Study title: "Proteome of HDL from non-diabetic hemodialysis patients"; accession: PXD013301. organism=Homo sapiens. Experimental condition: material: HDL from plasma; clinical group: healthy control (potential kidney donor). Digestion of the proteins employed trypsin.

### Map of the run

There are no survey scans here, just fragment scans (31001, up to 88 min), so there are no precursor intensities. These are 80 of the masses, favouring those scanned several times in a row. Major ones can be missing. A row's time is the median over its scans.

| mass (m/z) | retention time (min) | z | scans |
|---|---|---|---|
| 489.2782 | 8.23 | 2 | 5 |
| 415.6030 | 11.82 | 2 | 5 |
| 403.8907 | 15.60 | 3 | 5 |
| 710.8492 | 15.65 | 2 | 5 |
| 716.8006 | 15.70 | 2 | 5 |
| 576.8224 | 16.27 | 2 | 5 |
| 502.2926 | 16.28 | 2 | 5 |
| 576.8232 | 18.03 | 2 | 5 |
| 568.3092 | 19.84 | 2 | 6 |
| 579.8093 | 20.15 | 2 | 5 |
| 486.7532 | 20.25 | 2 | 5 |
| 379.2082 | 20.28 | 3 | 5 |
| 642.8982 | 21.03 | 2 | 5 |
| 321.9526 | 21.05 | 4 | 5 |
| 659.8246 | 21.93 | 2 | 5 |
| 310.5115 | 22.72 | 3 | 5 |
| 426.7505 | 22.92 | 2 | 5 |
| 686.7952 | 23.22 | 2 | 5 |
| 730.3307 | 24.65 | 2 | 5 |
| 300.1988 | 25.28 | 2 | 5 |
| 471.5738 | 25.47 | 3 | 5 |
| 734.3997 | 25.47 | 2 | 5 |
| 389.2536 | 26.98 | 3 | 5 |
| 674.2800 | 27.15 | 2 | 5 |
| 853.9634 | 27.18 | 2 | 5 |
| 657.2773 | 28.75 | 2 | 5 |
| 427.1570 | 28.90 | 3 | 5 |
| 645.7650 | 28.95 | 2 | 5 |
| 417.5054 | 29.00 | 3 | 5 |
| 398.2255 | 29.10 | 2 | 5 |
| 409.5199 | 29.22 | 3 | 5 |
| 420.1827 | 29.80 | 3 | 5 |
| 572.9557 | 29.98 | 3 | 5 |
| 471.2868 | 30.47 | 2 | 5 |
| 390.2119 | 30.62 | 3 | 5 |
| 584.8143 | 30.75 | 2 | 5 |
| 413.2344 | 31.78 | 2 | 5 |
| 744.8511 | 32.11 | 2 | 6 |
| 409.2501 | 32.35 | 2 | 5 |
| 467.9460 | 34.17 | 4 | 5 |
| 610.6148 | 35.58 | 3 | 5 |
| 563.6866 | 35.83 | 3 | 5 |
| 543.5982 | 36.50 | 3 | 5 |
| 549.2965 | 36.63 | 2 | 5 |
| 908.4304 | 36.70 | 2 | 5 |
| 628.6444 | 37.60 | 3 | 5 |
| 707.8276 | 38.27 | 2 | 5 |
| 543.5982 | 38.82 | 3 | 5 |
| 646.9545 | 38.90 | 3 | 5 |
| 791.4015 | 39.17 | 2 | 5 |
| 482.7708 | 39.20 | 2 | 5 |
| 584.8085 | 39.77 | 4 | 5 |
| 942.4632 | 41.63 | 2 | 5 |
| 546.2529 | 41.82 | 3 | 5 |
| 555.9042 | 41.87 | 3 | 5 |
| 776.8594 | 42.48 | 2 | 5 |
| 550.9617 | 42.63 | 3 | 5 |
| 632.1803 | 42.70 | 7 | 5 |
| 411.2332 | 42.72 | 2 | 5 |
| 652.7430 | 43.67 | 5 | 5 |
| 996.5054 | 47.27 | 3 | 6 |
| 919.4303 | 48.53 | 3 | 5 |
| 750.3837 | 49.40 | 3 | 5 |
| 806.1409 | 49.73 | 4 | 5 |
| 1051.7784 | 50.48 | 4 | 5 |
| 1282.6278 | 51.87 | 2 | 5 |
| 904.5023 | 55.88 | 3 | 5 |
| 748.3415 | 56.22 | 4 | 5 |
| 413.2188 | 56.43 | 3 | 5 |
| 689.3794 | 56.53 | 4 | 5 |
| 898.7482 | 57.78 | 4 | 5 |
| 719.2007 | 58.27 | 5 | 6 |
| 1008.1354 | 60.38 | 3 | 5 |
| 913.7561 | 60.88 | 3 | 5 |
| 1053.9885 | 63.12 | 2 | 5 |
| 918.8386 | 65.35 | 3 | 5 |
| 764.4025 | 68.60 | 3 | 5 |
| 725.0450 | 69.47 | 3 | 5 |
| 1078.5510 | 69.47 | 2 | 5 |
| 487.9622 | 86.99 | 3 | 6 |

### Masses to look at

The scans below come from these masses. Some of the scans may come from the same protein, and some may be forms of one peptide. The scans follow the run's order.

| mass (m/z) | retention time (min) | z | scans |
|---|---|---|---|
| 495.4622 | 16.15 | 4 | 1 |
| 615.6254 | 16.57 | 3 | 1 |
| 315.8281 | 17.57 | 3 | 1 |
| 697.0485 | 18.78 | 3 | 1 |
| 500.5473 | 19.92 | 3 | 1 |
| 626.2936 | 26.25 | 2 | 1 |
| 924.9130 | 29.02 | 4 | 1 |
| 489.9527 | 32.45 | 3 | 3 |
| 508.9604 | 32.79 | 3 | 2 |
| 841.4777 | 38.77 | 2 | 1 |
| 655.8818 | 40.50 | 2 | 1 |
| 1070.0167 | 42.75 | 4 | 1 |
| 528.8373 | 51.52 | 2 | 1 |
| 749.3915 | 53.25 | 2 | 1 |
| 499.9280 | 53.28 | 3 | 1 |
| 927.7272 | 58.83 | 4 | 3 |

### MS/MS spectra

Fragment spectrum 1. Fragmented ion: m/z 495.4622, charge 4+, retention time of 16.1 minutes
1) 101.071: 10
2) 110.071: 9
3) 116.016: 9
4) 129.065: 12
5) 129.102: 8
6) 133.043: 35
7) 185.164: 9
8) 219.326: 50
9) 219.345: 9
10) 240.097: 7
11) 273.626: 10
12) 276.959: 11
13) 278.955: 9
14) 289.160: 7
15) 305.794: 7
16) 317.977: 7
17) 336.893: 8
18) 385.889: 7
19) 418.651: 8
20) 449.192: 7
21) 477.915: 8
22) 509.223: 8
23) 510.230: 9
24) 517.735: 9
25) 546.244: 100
Marked peaks: {"y2": 289.16, "y3": 449.19, "y4": 546.24, "y4(2+)": 273.63, "b8(2+)": 509.22, "immonium Q": 101.07, "immonium H": 110.07, "immonium C(cam)": 133.04}
Candidate peptides: {"TEHKPC(+57.02)TYQQC(+57.02)PC(+57.02)NR": "high, 90%"}

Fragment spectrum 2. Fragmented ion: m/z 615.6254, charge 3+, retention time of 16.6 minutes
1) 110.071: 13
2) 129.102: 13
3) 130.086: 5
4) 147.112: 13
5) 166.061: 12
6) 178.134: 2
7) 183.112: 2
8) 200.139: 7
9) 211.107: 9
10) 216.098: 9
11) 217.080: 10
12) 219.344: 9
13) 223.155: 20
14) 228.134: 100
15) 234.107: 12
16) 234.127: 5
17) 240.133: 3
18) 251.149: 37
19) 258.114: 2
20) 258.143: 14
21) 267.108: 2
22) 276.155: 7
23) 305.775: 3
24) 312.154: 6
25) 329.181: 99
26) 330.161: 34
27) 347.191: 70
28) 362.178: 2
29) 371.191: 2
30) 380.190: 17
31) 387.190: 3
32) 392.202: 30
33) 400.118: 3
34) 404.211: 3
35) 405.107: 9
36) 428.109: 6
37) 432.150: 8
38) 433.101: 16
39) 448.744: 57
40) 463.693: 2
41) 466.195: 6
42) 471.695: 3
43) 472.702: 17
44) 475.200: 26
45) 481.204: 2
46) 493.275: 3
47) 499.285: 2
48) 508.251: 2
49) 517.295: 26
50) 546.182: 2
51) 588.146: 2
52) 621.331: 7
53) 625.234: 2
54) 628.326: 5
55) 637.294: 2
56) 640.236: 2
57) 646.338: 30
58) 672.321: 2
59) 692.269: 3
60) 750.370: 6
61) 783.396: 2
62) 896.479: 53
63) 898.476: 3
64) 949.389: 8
Marked peaks: {"y1": 147.11, "y6": 783.40, "y6(2+)": 392.20, "y7": 896.48, "y7(2+)": 448.74, "b2": 217.08, "y1-18": 129.10, "y1-17": 130.09}
Candidate peptides: {"SEDDYEPIITYQFPK": "high, 85%", "anything else": "very low, 15%"}

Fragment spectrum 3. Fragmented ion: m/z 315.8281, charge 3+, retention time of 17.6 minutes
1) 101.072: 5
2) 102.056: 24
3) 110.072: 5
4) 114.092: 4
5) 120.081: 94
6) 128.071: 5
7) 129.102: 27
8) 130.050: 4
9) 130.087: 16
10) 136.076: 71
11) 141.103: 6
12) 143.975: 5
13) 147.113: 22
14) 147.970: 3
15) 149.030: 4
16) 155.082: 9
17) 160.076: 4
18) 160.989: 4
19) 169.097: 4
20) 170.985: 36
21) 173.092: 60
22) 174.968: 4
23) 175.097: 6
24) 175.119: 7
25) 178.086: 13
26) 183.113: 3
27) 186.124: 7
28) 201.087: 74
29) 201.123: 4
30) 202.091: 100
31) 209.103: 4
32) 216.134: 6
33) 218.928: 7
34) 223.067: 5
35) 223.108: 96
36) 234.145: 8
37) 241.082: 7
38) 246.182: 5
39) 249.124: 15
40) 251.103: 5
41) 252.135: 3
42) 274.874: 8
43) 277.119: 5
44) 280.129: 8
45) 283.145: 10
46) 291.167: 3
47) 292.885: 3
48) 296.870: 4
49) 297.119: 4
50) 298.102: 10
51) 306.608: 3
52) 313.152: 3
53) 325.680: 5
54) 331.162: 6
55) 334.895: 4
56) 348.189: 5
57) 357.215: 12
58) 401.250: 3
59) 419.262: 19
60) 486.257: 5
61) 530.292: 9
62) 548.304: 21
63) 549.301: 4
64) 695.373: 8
Marked peaks: no ion series assigned
Candidate peptides: no confident match

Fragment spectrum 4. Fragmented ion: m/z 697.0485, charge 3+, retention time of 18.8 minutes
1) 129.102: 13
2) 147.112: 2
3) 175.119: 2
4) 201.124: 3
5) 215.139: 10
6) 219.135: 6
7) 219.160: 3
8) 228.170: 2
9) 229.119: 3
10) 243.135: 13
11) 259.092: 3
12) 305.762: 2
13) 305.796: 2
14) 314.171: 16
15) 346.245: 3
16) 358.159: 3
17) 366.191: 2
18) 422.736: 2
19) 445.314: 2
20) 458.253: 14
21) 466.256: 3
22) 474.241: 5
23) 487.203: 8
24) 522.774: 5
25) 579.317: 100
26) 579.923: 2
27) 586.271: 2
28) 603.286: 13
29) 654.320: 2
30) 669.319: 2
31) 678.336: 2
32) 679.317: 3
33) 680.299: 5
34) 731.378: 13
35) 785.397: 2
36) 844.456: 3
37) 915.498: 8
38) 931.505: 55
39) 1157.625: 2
Marked peaks: no ion series assigned
Candidate peptides: unknown

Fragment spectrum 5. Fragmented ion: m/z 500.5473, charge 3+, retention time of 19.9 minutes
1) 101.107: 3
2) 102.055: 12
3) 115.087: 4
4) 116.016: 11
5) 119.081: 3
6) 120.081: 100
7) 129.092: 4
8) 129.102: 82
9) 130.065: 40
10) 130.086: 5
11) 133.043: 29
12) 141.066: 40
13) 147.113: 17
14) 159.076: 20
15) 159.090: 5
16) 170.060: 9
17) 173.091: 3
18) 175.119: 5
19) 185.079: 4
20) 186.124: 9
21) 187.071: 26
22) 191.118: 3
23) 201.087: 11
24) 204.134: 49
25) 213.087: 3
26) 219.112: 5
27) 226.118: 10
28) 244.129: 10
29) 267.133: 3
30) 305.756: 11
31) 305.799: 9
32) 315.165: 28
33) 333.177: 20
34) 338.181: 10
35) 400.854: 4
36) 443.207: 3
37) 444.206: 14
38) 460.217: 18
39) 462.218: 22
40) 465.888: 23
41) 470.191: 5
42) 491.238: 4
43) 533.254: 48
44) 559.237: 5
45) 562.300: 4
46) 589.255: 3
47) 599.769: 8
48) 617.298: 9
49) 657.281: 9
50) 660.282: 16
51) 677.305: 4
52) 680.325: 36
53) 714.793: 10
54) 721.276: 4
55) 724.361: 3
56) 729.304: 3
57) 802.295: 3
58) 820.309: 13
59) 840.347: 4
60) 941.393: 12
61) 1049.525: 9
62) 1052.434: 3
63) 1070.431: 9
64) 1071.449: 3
Marked peaks: {"y1": 147.11, "y2": 204.13, "y3": 333.18, "y4": 462.22, "y5": 533.25, "y5(2+)": 267.13, "y6": 680.33, "y7": 840.35, "y8": 941.39, "y9": 1070.43, "y10(2+)": 599.77, "y11(2+)": 657.28, "y12(2+)": 714.79, "b2": 187.07, "b5": 559.24, "b6": 660.28, "b7": 820.31, "y1-18": 129.10, "y1-17": 130.09, "y2-18": 186.12, "y3-18": 315.17, "y4-18": 444.21, "y9-18": 1052.43, "b7-18": 802.30, "a2": 159.08, "int(AE-28)": 173.09, "int(FA-28)": 191.12, "int(AE)": 201.09, "int(FA)": 219.11, "int(DK)": 244.13, "immonium K": 101.11, "immonium E": 102.06, "immonium F": 120.08, "immonium C(cam)": 133.04}
Candidate peptides: {"ADDKETC(+57.02)FAEEGK": "very high, 99%"}

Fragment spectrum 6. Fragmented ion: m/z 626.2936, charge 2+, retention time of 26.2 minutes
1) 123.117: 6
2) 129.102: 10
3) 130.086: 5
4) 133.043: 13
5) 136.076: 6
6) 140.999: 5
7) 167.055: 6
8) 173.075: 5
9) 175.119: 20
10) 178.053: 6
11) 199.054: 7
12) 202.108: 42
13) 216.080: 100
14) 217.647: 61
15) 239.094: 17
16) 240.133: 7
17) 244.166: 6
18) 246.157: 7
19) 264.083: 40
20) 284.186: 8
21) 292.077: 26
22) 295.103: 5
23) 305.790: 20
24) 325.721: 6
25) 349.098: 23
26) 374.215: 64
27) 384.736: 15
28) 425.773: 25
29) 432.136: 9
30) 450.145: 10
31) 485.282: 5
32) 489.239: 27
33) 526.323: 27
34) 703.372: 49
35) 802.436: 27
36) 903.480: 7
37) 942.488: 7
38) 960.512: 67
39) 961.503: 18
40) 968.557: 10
Marked peaks: {"y1": 175.12, "y2": 246.16, "y3": 374.22, "y4": 489.24, "y6": 703.37, "y7": 802.44, "y8": 903.48, "y9": 960.51, "b2": 292.08, "b3": 349.10, "b4": 450.15, "y9-18": 942.49, "b4-18": 432.14, "a1": 133.04, "a2": 264.08}
Candidate peptides: {"C(+57.02)MGTVTLN(+0.98)QAR": "high, 95%"}

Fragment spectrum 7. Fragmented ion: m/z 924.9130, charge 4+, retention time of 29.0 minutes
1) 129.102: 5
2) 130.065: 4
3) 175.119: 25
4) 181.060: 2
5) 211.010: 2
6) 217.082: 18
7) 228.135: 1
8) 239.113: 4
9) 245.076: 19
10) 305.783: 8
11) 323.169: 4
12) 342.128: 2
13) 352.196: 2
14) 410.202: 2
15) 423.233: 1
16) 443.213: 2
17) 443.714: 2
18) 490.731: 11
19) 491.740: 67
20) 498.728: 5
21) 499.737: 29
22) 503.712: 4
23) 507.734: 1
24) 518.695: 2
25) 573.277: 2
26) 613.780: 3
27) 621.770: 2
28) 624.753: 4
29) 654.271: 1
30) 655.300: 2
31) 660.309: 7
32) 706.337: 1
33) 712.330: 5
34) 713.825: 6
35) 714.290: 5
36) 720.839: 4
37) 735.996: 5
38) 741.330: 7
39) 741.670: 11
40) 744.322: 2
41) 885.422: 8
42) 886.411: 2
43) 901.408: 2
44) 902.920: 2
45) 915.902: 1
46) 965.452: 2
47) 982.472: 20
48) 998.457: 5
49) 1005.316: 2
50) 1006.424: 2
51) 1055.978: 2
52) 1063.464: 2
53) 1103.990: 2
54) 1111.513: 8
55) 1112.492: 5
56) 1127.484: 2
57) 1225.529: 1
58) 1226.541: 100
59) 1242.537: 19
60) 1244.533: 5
Marked peaks: {"y1": 175.12, "y7": 885.42, "y7(2+)": 443.21, "y10": 1226.54, "y10(2+)": 613.78, "b2": 217.08, "b11": 1127.48, "y7(2+)+i": 443.71}
Candidate peptides: {"SESTSGATQFMPDPKLMDHGQSHPEDIDMYSTR picked at isotope +1": "low, 60%", "anything else": "low, 40%"}

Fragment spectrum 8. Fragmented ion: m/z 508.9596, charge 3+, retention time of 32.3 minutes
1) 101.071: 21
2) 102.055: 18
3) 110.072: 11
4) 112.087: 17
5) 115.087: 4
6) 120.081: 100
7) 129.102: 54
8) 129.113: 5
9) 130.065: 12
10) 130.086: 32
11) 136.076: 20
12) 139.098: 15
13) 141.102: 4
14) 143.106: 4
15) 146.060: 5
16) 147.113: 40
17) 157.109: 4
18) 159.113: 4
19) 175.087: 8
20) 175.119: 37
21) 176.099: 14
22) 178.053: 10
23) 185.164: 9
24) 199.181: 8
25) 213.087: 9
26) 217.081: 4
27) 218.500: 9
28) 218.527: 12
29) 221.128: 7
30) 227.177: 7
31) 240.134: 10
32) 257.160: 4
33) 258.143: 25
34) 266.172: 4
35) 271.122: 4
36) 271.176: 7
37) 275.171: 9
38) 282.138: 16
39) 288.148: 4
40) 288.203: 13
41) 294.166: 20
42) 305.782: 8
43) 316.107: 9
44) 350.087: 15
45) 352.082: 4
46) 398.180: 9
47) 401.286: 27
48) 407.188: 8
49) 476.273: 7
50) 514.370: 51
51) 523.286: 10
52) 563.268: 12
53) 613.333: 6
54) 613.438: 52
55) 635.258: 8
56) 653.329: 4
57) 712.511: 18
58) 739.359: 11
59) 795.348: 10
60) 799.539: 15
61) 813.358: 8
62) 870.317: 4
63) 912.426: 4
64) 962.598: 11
Marked peaks: {"y1": 175.12, "y2": 288.20, "y3": 401.29, "y4": 514.37, "y5": 613.44, "y6": 712.51, "y7": 799.54, "y8": 962.60, "b2": 294.17, "b4": 563.27, "b4(2+)": 282.14, "b6": 813.36, "b6(2+)": 407.19, "b7": 912.43, "y1-18": 157.11, "y2-17": 271.18, "b6-18": 795.35, "b6-18(2+)": 398.18, "a1": 129.11, "a2": 266.17, "immonium H": 110.07, "immonium R-17": 112.09, "immonium Y": 136.08}
Candidate peptides: {"RHPD(+57.02)YSVVLLLR": "low, 55%", "RH(+57.02)PDYSVVLLLR": "very low, 10%", "(+57.02)-RHPDYSVVLLLR": "very low, 5%", "anything else": "very low, 30%"}
The fragments leave the site open.

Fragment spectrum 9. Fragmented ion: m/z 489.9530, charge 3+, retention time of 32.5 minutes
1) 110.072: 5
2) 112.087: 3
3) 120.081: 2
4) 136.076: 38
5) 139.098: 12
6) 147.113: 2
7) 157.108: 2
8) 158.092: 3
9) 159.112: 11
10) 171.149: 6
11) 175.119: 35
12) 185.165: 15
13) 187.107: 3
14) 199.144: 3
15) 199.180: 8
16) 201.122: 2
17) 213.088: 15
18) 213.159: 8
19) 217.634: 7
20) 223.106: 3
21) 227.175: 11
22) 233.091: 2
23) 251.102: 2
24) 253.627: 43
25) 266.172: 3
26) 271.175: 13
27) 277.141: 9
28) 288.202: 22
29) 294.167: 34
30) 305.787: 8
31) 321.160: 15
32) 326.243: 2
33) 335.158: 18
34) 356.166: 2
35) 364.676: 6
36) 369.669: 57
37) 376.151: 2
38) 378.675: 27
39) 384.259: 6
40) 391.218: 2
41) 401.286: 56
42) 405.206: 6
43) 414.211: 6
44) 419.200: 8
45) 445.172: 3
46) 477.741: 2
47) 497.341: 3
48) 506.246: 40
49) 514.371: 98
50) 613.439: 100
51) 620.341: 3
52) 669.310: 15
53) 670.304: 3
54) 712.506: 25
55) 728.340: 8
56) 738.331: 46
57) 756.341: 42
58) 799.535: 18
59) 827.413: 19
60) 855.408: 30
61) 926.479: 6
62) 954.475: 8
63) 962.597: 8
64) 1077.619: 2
Marked peaks: {"y1": 175.12, "y2": 288.20, "y3": 401.29, "y4": 514.37, "y5": 613.44, "y6": 712.51, "y7": 799.54, "y8": 962.60, "y9": 1077.62, "b2": 294.17, "b3": 391.22, "b4": 506.25, "b4(2+)": 253.63, "b5": 669.31, "b5(2+)": 335.16, "b6": 756.34, "b6(2+)": 378.68, "b7": 855.41, "b8": 954.48, "b8(2+)": 477.74, "y1-18": 157.11, "y1-17": 158.09, "y2-17": 271.18, "y3-17": 384.26, "y4-17": 497.34, "b2-17": 277.14, "b3-18(2+)": 187.11, "b6-18": 738.33, "b6-18(2+)": 369.67, "b7-18(2+)": 419.20, "a2": 266.17, "a7": 827.41, "a8": 926.48, "int(VV-28)": 171.15, "int(VL-28)": 185.17, "int(VV)": 199.14, "int(LL-28)": 199.18, "int(PD)": 213.09, "int(VL)": 213.16, "int(YS-28)": 223.11, "int(LL)": 227.18, "int(YS-18)": 233.09, "int(YS)": 251.10, "int(VLL)": 326.24, "int(PDY)": 376.15, "immonium H": 110.07, "immonium R-17": 112.09, "immonium Y": 136.08}
Candidate peptides: {"RHPDYSVVLLLR": "very high, 99%"}

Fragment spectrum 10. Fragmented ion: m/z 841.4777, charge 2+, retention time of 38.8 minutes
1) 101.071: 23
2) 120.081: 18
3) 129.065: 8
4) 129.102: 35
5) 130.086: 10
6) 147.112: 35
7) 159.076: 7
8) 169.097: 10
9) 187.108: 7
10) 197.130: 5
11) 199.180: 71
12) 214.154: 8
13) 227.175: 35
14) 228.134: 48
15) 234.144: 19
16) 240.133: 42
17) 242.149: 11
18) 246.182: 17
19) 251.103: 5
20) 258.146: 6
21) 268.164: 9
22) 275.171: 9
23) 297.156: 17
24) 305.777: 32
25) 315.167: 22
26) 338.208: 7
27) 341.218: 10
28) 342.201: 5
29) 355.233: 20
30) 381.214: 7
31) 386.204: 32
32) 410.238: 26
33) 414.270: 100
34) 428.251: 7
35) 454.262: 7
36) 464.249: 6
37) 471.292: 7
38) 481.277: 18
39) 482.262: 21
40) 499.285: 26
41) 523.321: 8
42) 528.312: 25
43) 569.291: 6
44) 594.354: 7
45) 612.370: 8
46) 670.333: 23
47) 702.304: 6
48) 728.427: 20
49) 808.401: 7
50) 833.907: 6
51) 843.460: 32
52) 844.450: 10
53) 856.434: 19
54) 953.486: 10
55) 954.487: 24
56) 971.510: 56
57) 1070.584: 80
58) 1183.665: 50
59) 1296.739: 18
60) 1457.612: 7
Marked peaks: {"y1": 147.11, "y2": 246.18, "y4": 414.27, "y5": 528.31, "y7": 728.43, "y8": 843.46, "y9": 971.51, "y10": 1070.58, "y11": 1183.67, "y12": 1296.74, "b2": 159.08, "b3": 258.15, "b4": 386.20, "b5": 499.29, "b6": 612.37, "y1-18": 129.10, "y1-17": 130.09, "y9-17": 954.49, "b3-18": 240.13, "b5-18": 481.28, "b5-17": 482.26, "b6-18": 594.35, "a5": 471.29, "int(PA)": 169.10, "int(SV)": 187.11, "int(LL-28)": 199.18, "int(QL-28)": 214.15, "int(LL)": 227.18, "int(VQ)": 228.13, "int(QL)": 242.15, "int(PAV)": 268.16, "int(SVQ-18)": 297.16, "int(SVQ)": 315.17, "int(VQL)": 341.22, "int(QLL)": 355.23, "int(SVQL)": 428.25, "immonium Q": 101.07}
Candidate peptides: {"ASVQLLVQDSLNPAVK": "very high, 99%"}

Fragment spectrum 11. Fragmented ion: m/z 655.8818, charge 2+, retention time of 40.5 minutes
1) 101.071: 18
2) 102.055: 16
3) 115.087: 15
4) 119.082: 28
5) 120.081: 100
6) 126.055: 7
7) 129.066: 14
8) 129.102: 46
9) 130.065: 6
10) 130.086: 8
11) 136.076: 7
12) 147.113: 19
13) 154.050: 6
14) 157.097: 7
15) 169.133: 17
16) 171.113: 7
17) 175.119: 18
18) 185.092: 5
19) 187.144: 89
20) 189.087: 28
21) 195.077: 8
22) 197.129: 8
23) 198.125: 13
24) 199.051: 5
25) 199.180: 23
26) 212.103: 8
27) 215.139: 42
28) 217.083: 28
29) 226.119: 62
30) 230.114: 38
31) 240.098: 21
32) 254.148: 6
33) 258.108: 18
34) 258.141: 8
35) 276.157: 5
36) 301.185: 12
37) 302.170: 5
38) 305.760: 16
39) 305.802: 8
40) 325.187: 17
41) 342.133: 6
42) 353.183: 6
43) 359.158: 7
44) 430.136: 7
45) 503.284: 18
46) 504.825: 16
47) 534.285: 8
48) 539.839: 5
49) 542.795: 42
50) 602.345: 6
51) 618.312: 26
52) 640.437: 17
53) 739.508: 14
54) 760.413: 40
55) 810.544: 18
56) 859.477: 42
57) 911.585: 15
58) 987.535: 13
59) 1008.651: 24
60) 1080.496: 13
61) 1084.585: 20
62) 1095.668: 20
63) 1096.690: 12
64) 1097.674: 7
Marked peaks: {"y1": 175.12, "y5": 602.35, "y7": 760.41, "y8": 859.48, "y9": 987.54, "y10": 1084.59, "y10(2+)": 542.80, "y10-17(2+)": 534.29, "a2": 199.18, "immonium Q": 101.07}
Candidate peptides: {"LLPQVSAWAGLR": "very high, 99%"}

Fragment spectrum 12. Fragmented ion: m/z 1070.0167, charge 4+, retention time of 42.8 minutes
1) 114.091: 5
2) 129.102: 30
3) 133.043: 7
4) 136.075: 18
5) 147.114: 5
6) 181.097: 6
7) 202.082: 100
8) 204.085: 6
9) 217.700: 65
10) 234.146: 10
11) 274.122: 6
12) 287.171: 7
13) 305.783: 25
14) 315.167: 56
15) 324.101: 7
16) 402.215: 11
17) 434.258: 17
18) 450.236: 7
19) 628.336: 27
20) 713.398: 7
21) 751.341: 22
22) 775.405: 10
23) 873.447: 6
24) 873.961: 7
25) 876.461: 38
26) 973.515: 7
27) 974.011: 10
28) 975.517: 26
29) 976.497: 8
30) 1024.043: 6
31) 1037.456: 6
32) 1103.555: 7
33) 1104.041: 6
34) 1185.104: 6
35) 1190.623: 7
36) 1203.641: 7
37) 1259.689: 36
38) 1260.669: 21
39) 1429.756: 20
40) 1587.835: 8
Marked peaks: {"y1": 147.11, "y2": 234.15, "y4": 434.26, "y6": 628.34, "y7": 775.41, "y8": 876.46, "y9": 975.52, "y12": 1259.69, "y14": 1429.76, "y16": 1587.84, "y18(2+)": 873.45, "y20(2+)": 973.52, "b2": 202.08, "b3": 315.17, "b6": 751.34, "b8": 976.50, "b10": 1190.62, "y1-18": 129.10, "a3": 287.17, "int(C(+57.02)L)": 274.12, "int(YC(+57.02))": 324.10, "int(C(+57.02)LK)": 402.22, "immonium C(cam)": 133.04, "immonium Y": 136.08, "y20(2+)+i": 974.01}
Candidate peptides: {"SNLYC(+57.02)LKPTIC(+57.02)SDQDNYC(+57.02)VTVSASAGIGNLVTFGHSLSK": "high, 90%"}

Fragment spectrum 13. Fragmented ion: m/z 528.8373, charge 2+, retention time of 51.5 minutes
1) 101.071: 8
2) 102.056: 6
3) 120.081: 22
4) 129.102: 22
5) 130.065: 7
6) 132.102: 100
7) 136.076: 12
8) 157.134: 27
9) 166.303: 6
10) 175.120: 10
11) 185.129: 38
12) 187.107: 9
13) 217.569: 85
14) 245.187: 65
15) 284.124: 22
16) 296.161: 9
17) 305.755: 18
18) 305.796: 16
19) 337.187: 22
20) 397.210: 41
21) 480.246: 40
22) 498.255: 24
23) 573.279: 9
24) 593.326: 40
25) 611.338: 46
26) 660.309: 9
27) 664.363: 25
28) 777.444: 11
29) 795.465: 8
Marked peaks: no ion series assigned
Candidate peptides: no confident match

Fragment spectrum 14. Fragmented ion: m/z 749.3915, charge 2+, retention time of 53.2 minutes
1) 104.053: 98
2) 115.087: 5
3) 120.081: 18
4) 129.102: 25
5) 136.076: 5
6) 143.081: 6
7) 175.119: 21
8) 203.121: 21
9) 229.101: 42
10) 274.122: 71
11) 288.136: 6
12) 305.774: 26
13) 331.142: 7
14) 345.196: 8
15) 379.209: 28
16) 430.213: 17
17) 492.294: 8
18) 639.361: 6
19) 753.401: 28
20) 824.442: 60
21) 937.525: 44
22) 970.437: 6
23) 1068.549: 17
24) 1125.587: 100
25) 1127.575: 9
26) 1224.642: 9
Marked peaks: {"y1": 175.12, "y3": 379.21, "y4": 492.29, "y5": 639.36, "y6": 753.40, "y7": 824.44, "y8": 937.53, "y10": 1125.59, "y11": 1224.64, "b2": 143.08, "b3": 274.12, "b5": 430.21, "a2": 115.09, "int(MVG)": 288.14, "immonium M": 104.05, "immonium F": 120.08}
Candidate peptides: {"AAMVGMLANFLGFR": "very high, 99%"}

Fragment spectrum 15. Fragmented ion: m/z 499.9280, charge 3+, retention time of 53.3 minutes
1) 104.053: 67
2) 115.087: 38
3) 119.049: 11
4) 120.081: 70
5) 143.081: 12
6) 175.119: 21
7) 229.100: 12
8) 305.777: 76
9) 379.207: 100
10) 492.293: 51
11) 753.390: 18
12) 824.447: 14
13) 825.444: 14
Same neutral mass as scan 14, in a different charge state and at about the same time. Recurring here: scan 14's b2, y1, y3, y4, y6 and y7.
Marked peaks: {"y1": 175.12, "y3": 379.21, "y4": 492.29, "y6": 753.39, "y7": 824.45, "b2": 143.08, "a2": 115.09, "immonium M": 104.05, "immonium F": 120.08, "y7+i": 825.44}
Candidate peptides: {"AAMVGMLANFLGFR": "high, 90%"}

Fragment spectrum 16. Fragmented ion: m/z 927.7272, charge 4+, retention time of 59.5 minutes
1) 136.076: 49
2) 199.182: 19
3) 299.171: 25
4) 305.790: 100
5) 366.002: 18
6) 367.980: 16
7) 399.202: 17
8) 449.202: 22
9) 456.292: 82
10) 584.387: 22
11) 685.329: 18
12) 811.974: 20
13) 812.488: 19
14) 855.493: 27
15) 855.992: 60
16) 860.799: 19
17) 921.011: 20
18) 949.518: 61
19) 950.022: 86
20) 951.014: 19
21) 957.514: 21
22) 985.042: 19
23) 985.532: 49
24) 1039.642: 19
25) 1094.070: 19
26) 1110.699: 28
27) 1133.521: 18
Marked peaks: {"y4": 456.29, "y5": 584.39, "y11": 1110.70, "y17(2+)": 811.97, "y18(2+)": 855.49, "y19(2+)": 921.01, "y20(2+)": 949.52, "y21(2+)": 985.04, "b7": 685.33, "b11": 1133.52, "int(DLGY)": 449.20, "immonium Y": 136.08, "y18(2+)+i": 855.99, "y20(2+)+i": 950.02}
Candidate peptides: {"GRDGAIDLGYDLLM(+15.99)TMAGMSGGPMGLAISAALKPALR picked at isotope +1": "moderate, 65%", "GRDGAIDLGYDLLMTM(+15.99)AGMSGGPMGLAISAALKPALR picked at isotope +1": "very low, 20%"}
The fragments leave the site open.

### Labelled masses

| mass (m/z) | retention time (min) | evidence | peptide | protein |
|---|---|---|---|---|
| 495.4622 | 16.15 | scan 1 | TEHKPC(+57.02)TYQQC(+57.02)PC(+57.02)NR | MENT |
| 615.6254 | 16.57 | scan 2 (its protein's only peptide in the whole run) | SEDDYEPIITYQFPK | DENND2D (rests on one peptide) |
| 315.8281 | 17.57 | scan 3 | unassigned | - |
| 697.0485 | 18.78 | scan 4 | unassigned | - |
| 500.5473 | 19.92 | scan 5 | ADDKETC(+57.02)FAEEGK | ALB |
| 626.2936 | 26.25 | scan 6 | C(+57.02)MGTVTLN(+0.98)QAR | CAMP |
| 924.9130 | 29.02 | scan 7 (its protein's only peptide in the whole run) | SESTSGATQFMPDPKLMDHGQSHPEDIDMYSTR picked at isotope +1 (uncertain) | APOOL, if the peptide is right (rests on one peptide) |
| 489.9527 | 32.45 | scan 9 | RHPDYSVVLLLR | ALB |
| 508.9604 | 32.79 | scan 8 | RHPD(+57.02)YSVVLLLR (uncertain) | ALB, if the peptide is right |
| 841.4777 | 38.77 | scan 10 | ASVQLLVQDSLNPAVK | ITGA2B |
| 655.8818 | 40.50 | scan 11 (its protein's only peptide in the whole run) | LLPQVSAWAGLR | MADCAM1 (rests on one peptide) |
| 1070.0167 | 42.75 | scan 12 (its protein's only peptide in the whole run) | SNLYC(+57.02)LKPTIC(+57.02)SDQDNYC(+57.02)VTVSASAGIGNLVTFGHSLSK | LY6E (rests on one peptide) |
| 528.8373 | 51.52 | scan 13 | unassigned | - |
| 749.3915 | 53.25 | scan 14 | AAMVGMLANFLGFR | AGT |
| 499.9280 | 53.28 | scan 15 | AAMVGMLANFLGFR | AGT |
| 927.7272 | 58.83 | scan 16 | GRDGAIDLGYDLLM(+15.99)TMAGMSGGPMGLAISAALKPALR picked at isotope +1 (site uncertain) | APOF |

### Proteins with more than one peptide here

- Scans 5 and 9: 2 peptides of Albumin (ALB, P02768). These scans cover residues 361-372 and 585-597 of its 609 residues. Scan 8 may belong here too.